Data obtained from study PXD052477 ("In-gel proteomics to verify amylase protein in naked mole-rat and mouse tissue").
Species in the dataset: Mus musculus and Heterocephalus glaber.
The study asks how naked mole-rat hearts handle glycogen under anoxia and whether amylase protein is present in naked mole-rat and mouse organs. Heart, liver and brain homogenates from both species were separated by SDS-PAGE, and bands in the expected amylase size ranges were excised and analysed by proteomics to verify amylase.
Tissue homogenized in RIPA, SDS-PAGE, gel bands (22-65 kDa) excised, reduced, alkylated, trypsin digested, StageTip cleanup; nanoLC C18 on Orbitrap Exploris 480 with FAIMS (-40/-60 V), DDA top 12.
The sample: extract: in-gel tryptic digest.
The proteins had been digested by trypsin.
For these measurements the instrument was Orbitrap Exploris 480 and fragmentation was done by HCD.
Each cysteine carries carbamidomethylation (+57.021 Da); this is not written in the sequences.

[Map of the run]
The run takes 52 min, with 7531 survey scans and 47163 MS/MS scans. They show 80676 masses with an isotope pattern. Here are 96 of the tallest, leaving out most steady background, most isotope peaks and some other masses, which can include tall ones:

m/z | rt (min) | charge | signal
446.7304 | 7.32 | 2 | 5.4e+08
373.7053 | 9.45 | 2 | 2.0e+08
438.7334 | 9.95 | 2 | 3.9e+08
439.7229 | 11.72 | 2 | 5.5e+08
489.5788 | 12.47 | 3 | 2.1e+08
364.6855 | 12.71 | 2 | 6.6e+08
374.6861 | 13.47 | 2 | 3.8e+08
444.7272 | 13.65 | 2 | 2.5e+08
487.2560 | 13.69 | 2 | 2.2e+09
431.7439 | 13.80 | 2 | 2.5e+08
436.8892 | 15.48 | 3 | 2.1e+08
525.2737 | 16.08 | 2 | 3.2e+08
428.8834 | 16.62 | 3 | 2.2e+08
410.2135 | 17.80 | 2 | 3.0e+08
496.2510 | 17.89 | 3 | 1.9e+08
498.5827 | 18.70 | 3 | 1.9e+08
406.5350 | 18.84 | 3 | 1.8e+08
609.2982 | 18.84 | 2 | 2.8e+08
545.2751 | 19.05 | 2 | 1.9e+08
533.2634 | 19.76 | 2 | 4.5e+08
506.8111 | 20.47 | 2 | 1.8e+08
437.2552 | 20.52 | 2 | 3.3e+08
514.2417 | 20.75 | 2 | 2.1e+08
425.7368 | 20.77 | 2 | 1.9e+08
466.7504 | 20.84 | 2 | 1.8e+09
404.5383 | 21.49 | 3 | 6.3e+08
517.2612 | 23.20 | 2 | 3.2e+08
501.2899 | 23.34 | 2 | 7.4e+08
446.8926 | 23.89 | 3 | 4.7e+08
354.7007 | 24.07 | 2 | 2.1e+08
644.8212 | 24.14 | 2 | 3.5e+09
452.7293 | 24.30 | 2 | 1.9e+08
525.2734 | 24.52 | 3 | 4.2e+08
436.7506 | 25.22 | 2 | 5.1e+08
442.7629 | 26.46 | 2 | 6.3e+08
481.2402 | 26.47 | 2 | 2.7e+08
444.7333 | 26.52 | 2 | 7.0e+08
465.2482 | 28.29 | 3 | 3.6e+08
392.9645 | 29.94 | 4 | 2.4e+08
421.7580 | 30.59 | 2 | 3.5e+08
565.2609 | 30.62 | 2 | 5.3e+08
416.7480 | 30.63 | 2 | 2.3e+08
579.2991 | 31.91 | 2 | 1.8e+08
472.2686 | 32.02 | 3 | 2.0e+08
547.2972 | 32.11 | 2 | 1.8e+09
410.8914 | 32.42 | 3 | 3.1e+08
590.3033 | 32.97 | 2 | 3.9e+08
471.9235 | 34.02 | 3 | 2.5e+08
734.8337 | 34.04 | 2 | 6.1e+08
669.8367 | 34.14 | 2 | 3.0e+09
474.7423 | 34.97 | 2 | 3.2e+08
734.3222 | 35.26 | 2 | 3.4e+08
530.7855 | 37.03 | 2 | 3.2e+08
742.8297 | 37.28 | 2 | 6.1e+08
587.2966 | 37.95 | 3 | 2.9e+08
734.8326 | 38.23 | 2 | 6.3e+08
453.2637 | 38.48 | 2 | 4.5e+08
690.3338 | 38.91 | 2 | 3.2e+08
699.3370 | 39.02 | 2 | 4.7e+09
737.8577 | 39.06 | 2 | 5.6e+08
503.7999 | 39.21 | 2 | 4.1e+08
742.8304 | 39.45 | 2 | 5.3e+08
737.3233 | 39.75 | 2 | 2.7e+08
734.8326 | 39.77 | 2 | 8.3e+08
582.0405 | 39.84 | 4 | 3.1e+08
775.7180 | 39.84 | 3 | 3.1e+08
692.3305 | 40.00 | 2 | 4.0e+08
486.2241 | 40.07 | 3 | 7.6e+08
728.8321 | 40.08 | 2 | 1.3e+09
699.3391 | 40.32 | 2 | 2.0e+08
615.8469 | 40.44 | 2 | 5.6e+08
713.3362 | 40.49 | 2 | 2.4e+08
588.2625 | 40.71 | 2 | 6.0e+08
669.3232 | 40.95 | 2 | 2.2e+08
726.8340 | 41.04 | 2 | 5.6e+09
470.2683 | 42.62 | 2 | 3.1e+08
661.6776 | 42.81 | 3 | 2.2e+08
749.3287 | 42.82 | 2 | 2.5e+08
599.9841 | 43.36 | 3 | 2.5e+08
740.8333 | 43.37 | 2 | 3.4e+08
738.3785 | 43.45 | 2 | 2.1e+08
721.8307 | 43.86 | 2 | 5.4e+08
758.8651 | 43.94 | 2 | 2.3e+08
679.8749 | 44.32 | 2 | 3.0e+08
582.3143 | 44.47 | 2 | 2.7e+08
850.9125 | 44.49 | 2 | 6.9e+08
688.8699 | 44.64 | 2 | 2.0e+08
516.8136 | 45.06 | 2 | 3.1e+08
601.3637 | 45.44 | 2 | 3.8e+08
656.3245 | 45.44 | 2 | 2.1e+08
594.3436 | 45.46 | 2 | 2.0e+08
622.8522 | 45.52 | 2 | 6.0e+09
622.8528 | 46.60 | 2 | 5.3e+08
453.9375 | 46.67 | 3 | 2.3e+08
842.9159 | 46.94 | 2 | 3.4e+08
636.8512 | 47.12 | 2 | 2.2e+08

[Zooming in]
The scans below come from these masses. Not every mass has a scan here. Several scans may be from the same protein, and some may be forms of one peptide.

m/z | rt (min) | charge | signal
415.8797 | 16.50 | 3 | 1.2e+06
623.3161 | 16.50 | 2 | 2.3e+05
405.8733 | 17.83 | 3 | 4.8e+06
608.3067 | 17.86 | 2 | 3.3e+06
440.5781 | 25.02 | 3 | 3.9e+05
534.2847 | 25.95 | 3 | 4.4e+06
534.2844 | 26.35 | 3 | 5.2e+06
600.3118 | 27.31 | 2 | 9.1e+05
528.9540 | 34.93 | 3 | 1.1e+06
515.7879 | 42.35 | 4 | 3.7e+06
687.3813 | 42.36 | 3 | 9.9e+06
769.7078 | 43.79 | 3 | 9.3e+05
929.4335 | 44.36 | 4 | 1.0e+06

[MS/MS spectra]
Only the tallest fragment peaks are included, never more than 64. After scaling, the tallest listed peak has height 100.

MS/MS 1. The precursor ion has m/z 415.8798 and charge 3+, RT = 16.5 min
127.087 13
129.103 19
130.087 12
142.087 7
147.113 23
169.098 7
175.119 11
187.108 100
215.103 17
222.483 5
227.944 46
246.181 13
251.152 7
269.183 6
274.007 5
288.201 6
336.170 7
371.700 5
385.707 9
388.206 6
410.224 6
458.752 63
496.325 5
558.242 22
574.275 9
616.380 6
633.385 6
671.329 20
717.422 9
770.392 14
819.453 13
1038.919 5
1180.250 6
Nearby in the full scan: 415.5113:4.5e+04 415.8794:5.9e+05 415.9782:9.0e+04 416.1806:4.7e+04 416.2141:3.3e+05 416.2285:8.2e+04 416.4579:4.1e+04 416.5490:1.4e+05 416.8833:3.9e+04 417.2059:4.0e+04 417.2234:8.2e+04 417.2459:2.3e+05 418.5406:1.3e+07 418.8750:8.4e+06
Assignment: DVDPGEHHIVK (near certain, 99%)
Fragment matches: {"a2": 187.108, "y8²⁺": 458.752, "y1": 147.113, "PGEHH internal": 558.242, "PGEHHI internal": 671.329, "y1-H2O": 129.103, "b2": 215.103, "y7": 819.453, "y2": 246.181, "y1-NH3": 130.087, "HI internal": 251.152, "y5": 633.385, "y7²⁺": 410.224, "y4": 496.325}

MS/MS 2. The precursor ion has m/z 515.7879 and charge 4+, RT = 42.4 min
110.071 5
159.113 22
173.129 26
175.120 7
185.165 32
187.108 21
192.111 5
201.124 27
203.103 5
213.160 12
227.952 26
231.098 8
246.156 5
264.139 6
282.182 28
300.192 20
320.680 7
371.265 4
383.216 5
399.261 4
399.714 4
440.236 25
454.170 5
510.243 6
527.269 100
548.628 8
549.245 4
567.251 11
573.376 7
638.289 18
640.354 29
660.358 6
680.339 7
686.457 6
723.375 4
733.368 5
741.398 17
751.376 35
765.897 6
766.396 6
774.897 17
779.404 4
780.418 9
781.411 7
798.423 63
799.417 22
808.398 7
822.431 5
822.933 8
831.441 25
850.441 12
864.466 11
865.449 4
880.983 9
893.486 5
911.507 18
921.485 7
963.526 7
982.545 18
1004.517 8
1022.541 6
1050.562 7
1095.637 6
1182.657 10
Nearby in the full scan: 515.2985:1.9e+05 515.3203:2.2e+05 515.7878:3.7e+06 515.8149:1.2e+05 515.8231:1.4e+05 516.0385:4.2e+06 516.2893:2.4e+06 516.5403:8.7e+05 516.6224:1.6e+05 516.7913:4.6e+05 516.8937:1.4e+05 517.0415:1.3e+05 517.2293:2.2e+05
Assignment: VSLVLGGDHSLAIGTISGHAR (near certain, 99%)
Fragment matches: {"y5": 527.269, "y8": 798.423, "LV-CO internal": 185.165, "y6": 640.354, "b3-H2O": 282.182, "SL internal": 201.124, "SL-CO internal": 173.129, "y17²⁺": 831.441, "y4": 440.236, "a2": 159.113, "b2": 187.108, "b3": 300.192, "y9": 911.507, "y10": 982.545, "y7": 741.398, "y16²⁺": 774.897, "LV internal": 213.160, "y12": 1182.657, "y8-H2O": 780.418, "y18²⁺": 880.983, "y17-NH3²⁺": 822.933, "y6²⁺": 320.680, "y1": 175.120, "y5-NH3": 510.243, "y5²⁺": 264.139, "y11": 1095.637, "y16-H2O²⁺ 13C": 766.396, "y16-H2O²⁺": 765.897, "y3": 383.216, "immonium H": 110.071, "y9-H2O": 893.486, "y2": 246.156, "y3²⁺": 192.111, "y17-H2O²⁺": 822.431, "a4": 371.265, "b4": 399.261, "y8²⁺": 399.714}

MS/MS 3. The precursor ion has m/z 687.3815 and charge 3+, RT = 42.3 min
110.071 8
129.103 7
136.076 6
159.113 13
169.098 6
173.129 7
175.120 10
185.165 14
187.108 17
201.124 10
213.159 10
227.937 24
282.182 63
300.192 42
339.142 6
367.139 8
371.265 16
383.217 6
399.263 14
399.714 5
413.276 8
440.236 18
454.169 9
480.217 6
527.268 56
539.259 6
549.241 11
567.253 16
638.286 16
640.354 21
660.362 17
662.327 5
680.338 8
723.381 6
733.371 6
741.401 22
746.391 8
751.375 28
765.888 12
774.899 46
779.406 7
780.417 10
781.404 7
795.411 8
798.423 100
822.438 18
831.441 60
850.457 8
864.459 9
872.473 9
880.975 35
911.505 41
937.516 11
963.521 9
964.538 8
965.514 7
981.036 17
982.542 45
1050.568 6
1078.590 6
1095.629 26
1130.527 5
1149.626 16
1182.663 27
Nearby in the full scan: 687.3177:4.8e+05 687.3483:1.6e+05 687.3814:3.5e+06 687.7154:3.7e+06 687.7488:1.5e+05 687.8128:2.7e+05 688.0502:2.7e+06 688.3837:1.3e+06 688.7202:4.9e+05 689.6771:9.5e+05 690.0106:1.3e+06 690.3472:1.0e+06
Same neutral mass as scan 2, at another charge and at about the same time. Recurring here: that scan's y8²⁺, y9, y10, y11, y12, y16²⁺, y17²⁺ and y18²⁺.
Assignment: VSLVLGGDHSLAIGTISGHAR (near certain, 99%)
Fragment matches: {"y8": 798.423, "b3-H2O": 282.182, "y17²⁺": 831.441, "y5": 527.268, "y16²⁺": 774.899, "y10": 982.542, "b3": 300.192, "y9": 911.505, "y18²⁺": 880.975, "y12": 1182.663, "y11": 1095.629, "y6": 640.354, "y4": 440.236, "y17-H2O²⁺": 822.438, "b2": 187.108, "b14²⁺": 660.362, "y20²⁺": 981.036, "a4": 371.265, "b12": 1149.626, "LV-CO internal": 185.165, "b4": 399.263, "a2": 159.113, "y16-H2O²⁺": 765.888, "y19²⁺": 937.516, "LV internal": 213.159, "SL internal": 201.124, "y1": 175.120, "y8-H2O": 780.417, "y18-NH3²⁺": 872.473, "immonium H": 110.071, "y10-H2O": 964.538, "SLVL internal": 413.276, "y15²⁺": 746.391, "GGDH internal": 367.139, "SL-CO internal": 173.129, "b10": 965.514, "y8-NH3": 781.404, "b11": 1078.590, "y7-H2O": 723.381, "y3": 383.217, "b2-H2O": 169.098, "y8²⁺": 399.714}

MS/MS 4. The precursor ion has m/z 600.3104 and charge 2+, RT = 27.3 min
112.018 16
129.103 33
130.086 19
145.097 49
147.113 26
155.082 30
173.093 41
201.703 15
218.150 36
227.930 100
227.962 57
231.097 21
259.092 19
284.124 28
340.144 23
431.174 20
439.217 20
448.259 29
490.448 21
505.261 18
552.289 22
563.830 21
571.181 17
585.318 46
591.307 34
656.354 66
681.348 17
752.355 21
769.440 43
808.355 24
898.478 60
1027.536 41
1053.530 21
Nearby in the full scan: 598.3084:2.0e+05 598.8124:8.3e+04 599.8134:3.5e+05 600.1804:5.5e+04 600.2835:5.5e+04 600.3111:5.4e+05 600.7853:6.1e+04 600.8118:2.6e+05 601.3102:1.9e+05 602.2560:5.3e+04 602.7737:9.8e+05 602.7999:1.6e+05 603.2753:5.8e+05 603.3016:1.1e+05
Assignment: ATEELAHMVAK (near certain, 99%)
Fragment matches: {"y6": 656.354, "y8": 898.478, "a2": 145.097, "y5": 585.318, "y7": 769.440, "b2": 173.093, "y9": 1027.536, "y2": 218.150, "p-H2O²⁺": 591.307, "y1-H2O": 129.103, "b2-H2O": 155.082, "y4": 448.259, "b3-H2O": 284.124, "y1": 147.113, "AHM internal": 340.144, "b7": 752.355, "TE internal": 231.097, "b4": 431.174, "EE internal": 259.092, "y1-NH3": 130.086, "y9-H2O²⁺": 505.261}

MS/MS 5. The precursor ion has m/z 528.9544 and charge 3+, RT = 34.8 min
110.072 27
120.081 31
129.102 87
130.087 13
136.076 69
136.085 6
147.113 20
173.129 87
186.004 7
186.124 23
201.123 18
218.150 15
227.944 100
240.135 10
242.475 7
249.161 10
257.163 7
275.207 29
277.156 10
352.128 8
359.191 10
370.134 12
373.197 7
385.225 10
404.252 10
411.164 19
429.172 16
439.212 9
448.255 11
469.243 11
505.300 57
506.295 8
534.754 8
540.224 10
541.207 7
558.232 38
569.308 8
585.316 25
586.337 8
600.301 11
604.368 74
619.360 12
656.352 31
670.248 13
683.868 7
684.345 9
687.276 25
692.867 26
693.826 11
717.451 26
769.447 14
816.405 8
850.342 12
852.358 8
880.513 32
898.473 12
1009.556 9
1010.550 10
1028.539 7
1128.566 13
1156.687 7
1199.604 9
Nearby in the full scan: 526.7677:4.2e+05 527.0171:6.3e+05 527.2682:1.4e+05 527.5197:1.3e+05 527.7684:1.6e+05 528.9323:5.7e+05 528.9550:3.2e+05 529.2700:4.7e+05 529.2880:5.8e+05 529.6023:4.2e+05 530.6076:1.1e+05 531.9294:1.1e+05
Against scan 4, the neutral mass is about 385.24 Da heavier. Recurring here: scan 4's y1, y2, y4, y5, y6, y7 and y8. Shifted by that mass: scan 4's b4 to 816.405 (b8 here).
Assignment: TVGKATEELAHMVAK (near certain, 99%)
Fragment matches: {"a2": 173.129, "y1-H2O": 129.102, "y6": 656.352, "immonium H": 110.072, "y13²⁺": 692.867, "y5": 585.316, "y1": 147.113, "b2": 201.123, "y2": 218.150, "y7": 769.447, "y10": 1128.566, "y1-NH3": 130.087, "y8": 898.473, "y11²⁺": 600.301, "y4": 448.255, "b3-H2O": 240.135, "y7²⁺": 385.225, "b13²⁺": 684.345, "AHMV internal": 439.212, "y11": 1199.604, "b8": 816.405, "b11²⁺": 569.308, "y13-H2O²⁺": 683.868}

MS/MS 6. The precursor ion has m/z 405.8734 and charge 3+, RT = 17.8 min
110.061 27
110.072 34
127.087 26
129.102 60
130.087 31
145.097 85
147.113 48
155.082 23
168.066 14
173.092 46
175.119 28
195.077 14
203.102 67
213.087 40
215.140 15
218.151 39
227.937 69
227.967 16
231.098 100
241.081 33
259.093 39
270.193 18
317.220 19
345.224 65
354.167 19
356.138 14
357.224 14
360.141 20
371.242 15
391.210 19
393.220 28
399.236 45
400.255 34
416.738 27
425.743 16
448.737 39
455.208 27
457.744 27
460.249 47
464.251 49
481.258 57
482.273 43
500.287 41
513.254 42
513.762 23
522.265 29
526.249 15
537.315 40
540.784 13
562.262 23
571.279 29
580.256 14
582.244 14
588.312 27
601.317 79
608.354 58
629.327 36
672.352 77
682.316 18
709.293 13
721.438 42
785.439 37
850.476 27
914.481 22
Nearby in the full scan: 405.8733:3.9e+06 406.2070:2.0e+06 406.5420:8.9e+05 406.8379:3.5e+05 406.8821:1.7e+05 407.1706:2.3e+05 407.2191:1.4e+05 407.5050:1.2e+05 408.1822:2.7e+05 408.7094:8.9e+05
Relative to scan 4, this peptide measures about 15.99 Da heavier. The peaks in common include that scan's b2, y1 and y2. Shifted by that mass: scan 4's y4 to 464.251, y5 to 601.317, y6 to 672.352, y7 to 785.439, y8 to 914.481.
Assignment: ATEELAHM(+15.99)VAK (near certain, 99%)
Fragment matches: {"a2": 145.097, "y5": 601.317, "y6": 672.352, "y1-H2O": 129.102, "y6-CH4SO": 608.354, "y4": 464.251, "y1": 147.113, "b2": 173.092, "y7-CH4SO": 721.438, "y5-CH4SO": 537.315, "y8-H2O²⁺": 448.737, "y2": 218.151, "y7": 785.439, "immonium H": 110.072, "y4-CH4SO": 400.255, "y1-NH3": 130.087, "y9²⁺": 522.265, "y7²⁺": 393.220, "y8²⁺": 457.744, "y8-CH4SO": 850.476, "AHM(+15.99)V internal": 455.208, "b2-H2O": 155.082, "y8": 914.481, "TEE internal": 360.141, "y3": 317.220, "y8-CH4SO²⁺": 425.743, "b5-H2O": 526.249, "AHM(+15.99) internal": 356.138}

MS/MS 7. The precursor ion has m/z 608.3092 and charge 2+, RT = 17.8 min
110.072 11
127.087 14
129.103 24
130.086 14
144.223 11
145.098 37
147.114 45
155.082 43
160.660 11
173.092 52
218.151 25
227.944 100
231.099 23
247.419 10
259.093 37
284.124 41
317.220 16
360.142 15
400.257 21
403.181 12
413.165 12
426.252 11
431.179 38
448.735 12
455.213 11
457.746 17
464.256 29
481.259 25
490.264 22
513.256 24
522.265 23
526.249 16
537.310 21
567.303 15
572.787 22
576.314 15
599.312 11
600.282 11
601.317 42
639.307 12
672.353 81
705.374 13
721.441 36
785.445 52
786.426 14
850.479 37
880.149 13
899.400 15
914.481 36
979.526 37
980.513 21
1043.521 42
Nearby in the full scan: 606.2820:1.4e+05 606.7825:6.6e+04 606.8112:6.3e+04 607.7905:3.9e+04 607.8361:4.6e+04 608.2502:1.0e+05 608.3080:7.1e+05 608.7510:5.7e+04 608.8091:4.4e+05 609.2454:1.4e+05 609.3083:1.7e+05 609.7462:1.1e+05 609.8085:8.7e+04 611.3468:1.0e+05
Same neutral mass as scan 6, at another charge and at about the same time. Recurring here: that scan's y3, y4, y5, y6, y7, y8, y8²⁺ and y9²⁺.
Assignment: ATEELAHM(+15.99)VAK (near certain, 99%)
Fragment matches: {"y6": 672.353, "y7": 785.445, "b2": 173.092, "y1": 147.114, "b2-H2O": 155.082, "y9": 1043.521, "y5": 601.317, "b3-H2O": 284.124, "b4": 431.179, "y8-CH4SO": 850.479, "a2": 145.098, "y9-CH4SO": 979.526, "EE internal": 259.093, "y7-CH4SO": 721.441, "y8": 914.481, "y4": 464.256, "y2": 218.151, "y9-H2O²⁺": 513.256, "y1-H2O": 129.103, "TE internal": 231.099, "y9²⁺": 522.265, "y9-CH4SO²⁺": 490.264, "y10²⁺": 572.787, "y4-CH4SO": 400.257, "y8²⁺": 457.746, "y3": 317.220, "b5-H2O": 526.249, "b8": 899.400, "TEE internal": 360.142, "y1-NH3": 130.086, "b4-H2O": 413.165, "y8-H2O²⁺": 448.735, "immonium H": 110.072}

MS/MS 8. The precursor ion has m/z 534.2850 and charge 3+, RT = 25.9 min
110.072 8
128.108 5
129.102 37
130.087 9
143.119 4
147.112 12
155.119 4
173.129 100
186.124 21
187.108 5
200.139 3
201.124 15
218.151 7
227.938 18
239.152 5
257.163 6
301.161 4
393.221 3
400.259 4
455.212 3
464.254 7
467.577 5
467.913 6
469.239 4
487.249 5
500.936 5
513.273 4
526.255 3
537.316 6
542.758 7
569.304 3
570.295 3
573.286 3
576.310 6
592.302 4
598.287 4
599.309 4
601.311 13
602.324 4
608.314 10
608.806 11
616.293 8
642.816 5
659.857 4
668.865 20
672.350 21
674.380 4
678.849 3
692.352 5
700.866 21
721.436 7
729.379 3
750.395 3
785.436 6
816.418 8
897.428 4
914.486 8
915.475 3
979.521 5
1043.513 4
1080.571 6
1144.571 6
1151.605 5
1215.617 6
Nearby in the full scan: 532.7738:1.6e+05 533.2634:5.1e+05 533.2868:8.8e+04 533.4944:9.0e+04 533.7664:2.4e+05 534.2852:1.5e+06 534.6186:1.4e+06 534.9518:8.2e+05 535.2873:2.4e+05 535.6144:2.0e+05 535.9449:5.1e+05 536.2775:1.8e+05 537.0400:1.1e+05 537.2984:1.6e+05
Relative to scan 5, the neutral mass is about 15.99 Da heavier. Shared peaks include that scan's b2, b8, b11²⁺, y1 and y2. Shifted by that mass, divided by the ion's charge: that scan's b13²⁺ to 692.352, y4 to 464.254, y5 to 601.311, y6 to 672.350, y7 to 785.436.
Assignment: TVGKATEELAHM(+15.99)VAK (near certain, 99%)
Fragment matches: {"a2": 173.129, "y1-H2O": 129.102, "y13²⁺": 700.866, "GK internal": 186.124, "y6": 672.350, "y13-CH4SO²⁺": 668.865, "b2": 201.124, "y5": 601.311, "y1": 147.112, "y11²⁺": 608.314, "y1-NH3": 130.087, "immonium H": 110.072, "b8": 816.418, "y8": 914.486, "y4": 464.254, "y2": 218.151, "y7-CH4SO": 721.436, "y13³⁺ 13C": 467.913, "y11": 1215.617, "y11-CH4SO²⁺": 576.310, "y7": 785.436, "y5-CH4SO": 537.316, "y10": 1144.571, "y10-CH4SO": 1080.571, "GKA internal": 257.163, "b12²⁺": 642.816, "y9-CH4SO": 979.521, "y11-CH4SO": 1151.605, "b13²⁺": 692.352, "y13³⁺": 467.577, "y5²⁺": 301.161, "y4-CH4SO": 400.259, "y9": 1043.513, "y11-H2O²⁺": 599.309, "y14²⁺": 750.395, "y7²⁺": 393.221, "AHM(+15.99)V internal": 455.212, "y2-H2O": 200.139, "b11²⁺": 569.304}

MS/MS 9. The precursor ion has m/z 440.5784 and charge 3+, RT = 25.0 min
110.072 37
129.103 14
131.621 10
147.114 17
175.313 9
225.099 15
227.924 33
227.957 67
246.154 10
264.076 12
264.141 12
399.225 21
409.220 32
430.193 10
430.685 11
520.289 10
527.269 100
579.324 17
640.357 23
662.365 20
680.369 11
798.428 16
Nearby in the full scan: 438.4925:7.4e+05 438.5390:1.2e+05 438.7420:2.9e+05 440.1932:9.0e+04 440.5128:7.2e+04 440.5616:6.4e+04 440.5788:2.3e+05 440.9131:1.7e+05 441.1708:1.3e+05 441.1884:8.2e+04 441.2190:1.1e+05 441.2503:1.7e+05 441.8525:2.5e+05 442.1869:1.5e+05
Compared with scan 2, the neutral mass is about 740.41 Da lighter. The peaks in common include that scan's y2, y5, y5²⁺, y6 and y8.
Assignment: HSLAIGTISGHAR (near certain, 99%)
Fragment matches: {"y5": 527.269, "immonium H": 110.072, "b4": 409.220, "y6": 640.357, "b7-H2O": 662.365, "b6": 579.324, "y8": 798.428, "b2": 225.099, "y5²⁺": 264.141, "b7": 680.369, "y2": 246.154}

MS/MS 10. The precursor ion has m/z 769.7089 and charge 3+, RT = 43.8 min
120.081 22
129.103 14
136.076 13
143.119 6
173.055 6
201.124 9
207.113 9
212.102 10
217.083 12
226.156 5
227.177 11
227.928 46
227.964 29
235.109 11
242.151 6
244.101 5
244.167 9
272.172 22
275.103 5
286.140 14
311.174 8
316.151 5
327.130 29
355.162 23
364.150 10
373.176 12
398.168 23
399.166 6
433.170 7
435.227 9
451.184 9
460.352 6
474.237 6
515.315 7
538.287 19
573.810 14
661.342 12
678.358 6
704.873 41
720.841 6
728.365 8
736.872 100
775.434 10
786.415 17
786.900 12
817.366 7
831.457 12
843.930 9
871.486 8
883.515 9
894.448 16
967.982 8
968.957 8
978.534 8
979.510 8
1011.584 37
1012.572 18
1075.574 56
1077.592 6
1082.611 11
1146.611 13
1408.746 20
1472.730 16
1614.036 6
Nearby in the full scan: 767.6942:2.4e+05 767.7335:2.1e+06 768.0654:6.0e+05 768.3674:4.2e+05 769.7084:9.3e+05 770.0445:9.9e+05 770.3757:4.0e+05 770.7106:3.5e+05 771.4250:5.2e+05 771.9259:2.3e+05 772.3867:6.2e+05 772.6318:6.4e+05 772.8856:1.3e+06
Assignment: GDLSFTDVPNDAPFGIM(+15.99)KNPR (near certain, 99%)
Fragment matches: {"y13²⁺": 736.872, "y9": 1075.574, "y13-CH4SO²⁺": 704.873, "PND internal": 327.130, "b4-H2O": 355.162, "PNDA internal": 398.168, "y2": 272.172, "immonium F": 120.081, "y13-CH4SO": 1408.746, "y9²⁺": 538.287, "y14²⁺": 786.415, "y16²⁺": 894.448, "y13": 1472.730, "b3": 286.140, "y10²⁺": 573.810, "y10": 1146.611, "y5": 661.342, "b4": 373.176, "TD internal": 217.083, "y7": 831.457, "SF internal": 235.109, "y10-CH4SO": 1082.611, "PN internal": 212.102, "FTD internal": 364.150, "SFTD internal": 451.184, "SF-CO internal": 207.113, "LS internal": 201.124, "y15²⁺": 843.930, "y13-NH3²⁺": 728.365, "VPN internal": 311.174, "y17²⁺": 967.982, "y8": 978.534, "b8-H2O": 817.366, "b2": 173.055, "DLS internal": 316.151}

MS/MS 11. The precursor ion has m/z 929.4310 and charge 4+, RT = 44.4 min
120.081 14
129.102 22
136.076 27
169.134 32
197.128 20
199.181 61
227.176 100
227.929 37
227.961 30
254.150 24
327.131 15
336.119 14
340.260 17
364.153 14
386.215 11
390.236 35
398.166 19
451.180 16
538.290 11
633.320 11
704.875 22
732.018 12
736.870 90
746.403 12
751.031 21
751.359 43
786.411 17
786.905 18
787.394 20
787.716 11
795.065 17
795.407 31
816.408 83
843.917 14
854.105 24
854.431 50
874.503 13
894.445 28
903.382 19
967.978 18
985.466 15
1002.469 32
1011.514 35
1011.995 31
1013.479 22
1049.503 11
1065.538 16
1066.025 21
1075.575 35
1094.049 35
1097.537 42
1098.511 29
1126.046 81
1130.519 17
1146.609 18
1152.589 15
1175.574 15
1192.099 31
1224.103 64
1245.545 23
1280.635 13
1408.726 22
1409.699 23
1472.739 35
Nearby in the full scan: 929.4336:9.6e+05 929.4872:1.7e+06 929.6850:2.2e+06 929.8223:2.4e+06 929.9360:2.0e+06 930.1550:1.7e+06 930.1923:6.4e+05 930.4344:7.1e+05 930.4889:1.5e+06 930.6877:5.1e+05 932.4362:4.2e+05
Compared with scan 10, this peptide measures about 1407.59 Da heavier. Recurring here: that scan's y9²⁺, y10, y13, y13²⁺, y14²⁺, y15²⁺, y16²⁺ and y17²⁺.
Assignment: LKEQECDVQDYGDLSFTDVPNDAPFGIM(+15.99)KNPR (very likely, 90%)
Fragment matches: {"y13²⁺": 736.870, "y13": 1472.739, "y9": 1075.575, "b8": 1002.469, "y16²⁺": 894.445, "immonium Y": 136.076, "b10": 1245.545, "y13-CH4SO²⁺": 704.875, "PNDA internal": 398.166, "b7": 903.382, "y10": 1146.609, "y17²⁺": 967.978, "b9": 1130.519, "y14²⁺": 786.411, "SFTD internal": 451.180, "PND internal": 327.131, "DYG internal": 336.119, "immonium F": 120.081, "FTD internal": 364.153, "y15²⁺": 843.917, "y3": 386.215, "y9²⁺": 538.290}
Likely also present: LILPVGPAGGNQM(+15.99)LEQYDKLQDGSVK/3 at m/z 929.49, with b2 227.176, b3 340.260, y4 390.236, y6 633.320, y7 746.403, y8 874.503, y10 1152.589, y12 1409.699

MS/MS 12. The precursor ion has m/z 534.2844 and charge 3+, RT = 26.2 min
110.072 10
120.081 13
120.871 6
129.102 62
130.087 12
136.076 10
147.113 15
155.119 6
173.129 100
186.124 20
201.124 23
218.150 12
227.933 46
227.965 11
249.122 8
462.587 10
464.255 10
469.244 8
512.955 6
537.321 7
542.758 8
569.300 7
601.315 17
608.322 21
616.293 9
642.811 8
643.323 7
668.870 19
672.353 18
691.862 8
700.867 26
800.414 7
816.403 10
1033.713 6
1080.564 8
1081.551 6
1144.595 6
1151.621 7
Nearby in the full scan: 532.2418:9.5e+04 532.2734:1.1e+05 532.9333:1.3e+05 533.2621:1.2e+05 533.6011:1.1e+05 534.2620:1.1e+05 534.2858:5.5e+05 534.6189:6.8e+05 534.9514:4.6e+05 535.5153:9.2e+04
The same precursor as scan 8 and at about the same time. Shared peaks include scan 8's b11²⁺, b12²⁺, y1, y2, y4, y5, y6 and y13²⁺.
Assignment: TVGKATEELAHM(+15.99)VAK (near certain, 99%)
Fragment matches: {"a2": 173.129, "y1-H2O": 129.102, "y13²⁺": 700.867, "b2": 201.124, "GK internal": 186.124, "y13-CH4SO²⁺": 668.870, "y6": 672.353, "y5": 601.315, "y1": 147.113, "y1-NH3": 130.087, "y2": 218.150, "immonium H": 110.072, "y4": 464.255, "y13-H2O²⁺": 691.862, "b12²⁺": 642.811, "b11²⁺": 569.300, "p-CH4SO³⁺": 512.955}

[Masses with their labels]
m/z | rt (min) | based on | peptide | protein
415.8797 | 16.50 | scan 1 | DVDPGEHHIVK | ARG1
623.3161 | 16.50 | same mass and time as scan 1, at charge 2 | DVDPGEHHIVK | ARG1
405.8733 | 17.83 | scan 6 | ATEELAHM(+15.99)VAK | ARG1
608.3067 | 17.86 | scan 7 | ATEELAHM(+15.99)VAK | ARG1
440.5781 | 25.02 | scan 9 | HSLAIGTISGHAR | ARG1
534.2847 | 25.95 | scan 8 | TVGKATEELAHM(+15.99)VAK | ARG1
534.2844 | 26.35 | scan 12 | TVGKATEELAHM(+15.99)VAK | ARG1
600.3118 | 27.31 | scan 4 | ATEELAHMVAK | ARG1
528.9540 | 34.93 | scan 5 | TVGKATEELAHMVAK | ARG1
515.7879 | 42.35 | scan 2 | VSLVLGGDHSLAIGTISGHAR | ARG1
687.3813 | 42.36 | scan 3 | VSLVLGGDHSLAIGTISGHAR | ARG1
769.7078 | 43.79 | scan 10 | GDLSFTDVPNDAPFGIM(+15.99)KNPR | ARG1
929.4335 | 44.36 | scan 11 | LKEQECDVQDYGDLSFTDVPNDAPFGIM(+15.99)KNPR | ARG1

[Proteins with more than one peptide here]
- Scans 1, 2, 3, 4, 5, 6, 7, 8, 9, 10, 11 and 12: 7 peptides of Arginase (ARG1, A0A0P6JN26, Heterocephalus glaber). These scans cover residues 40-86, 93-113 and 181-191 of its 323 residues.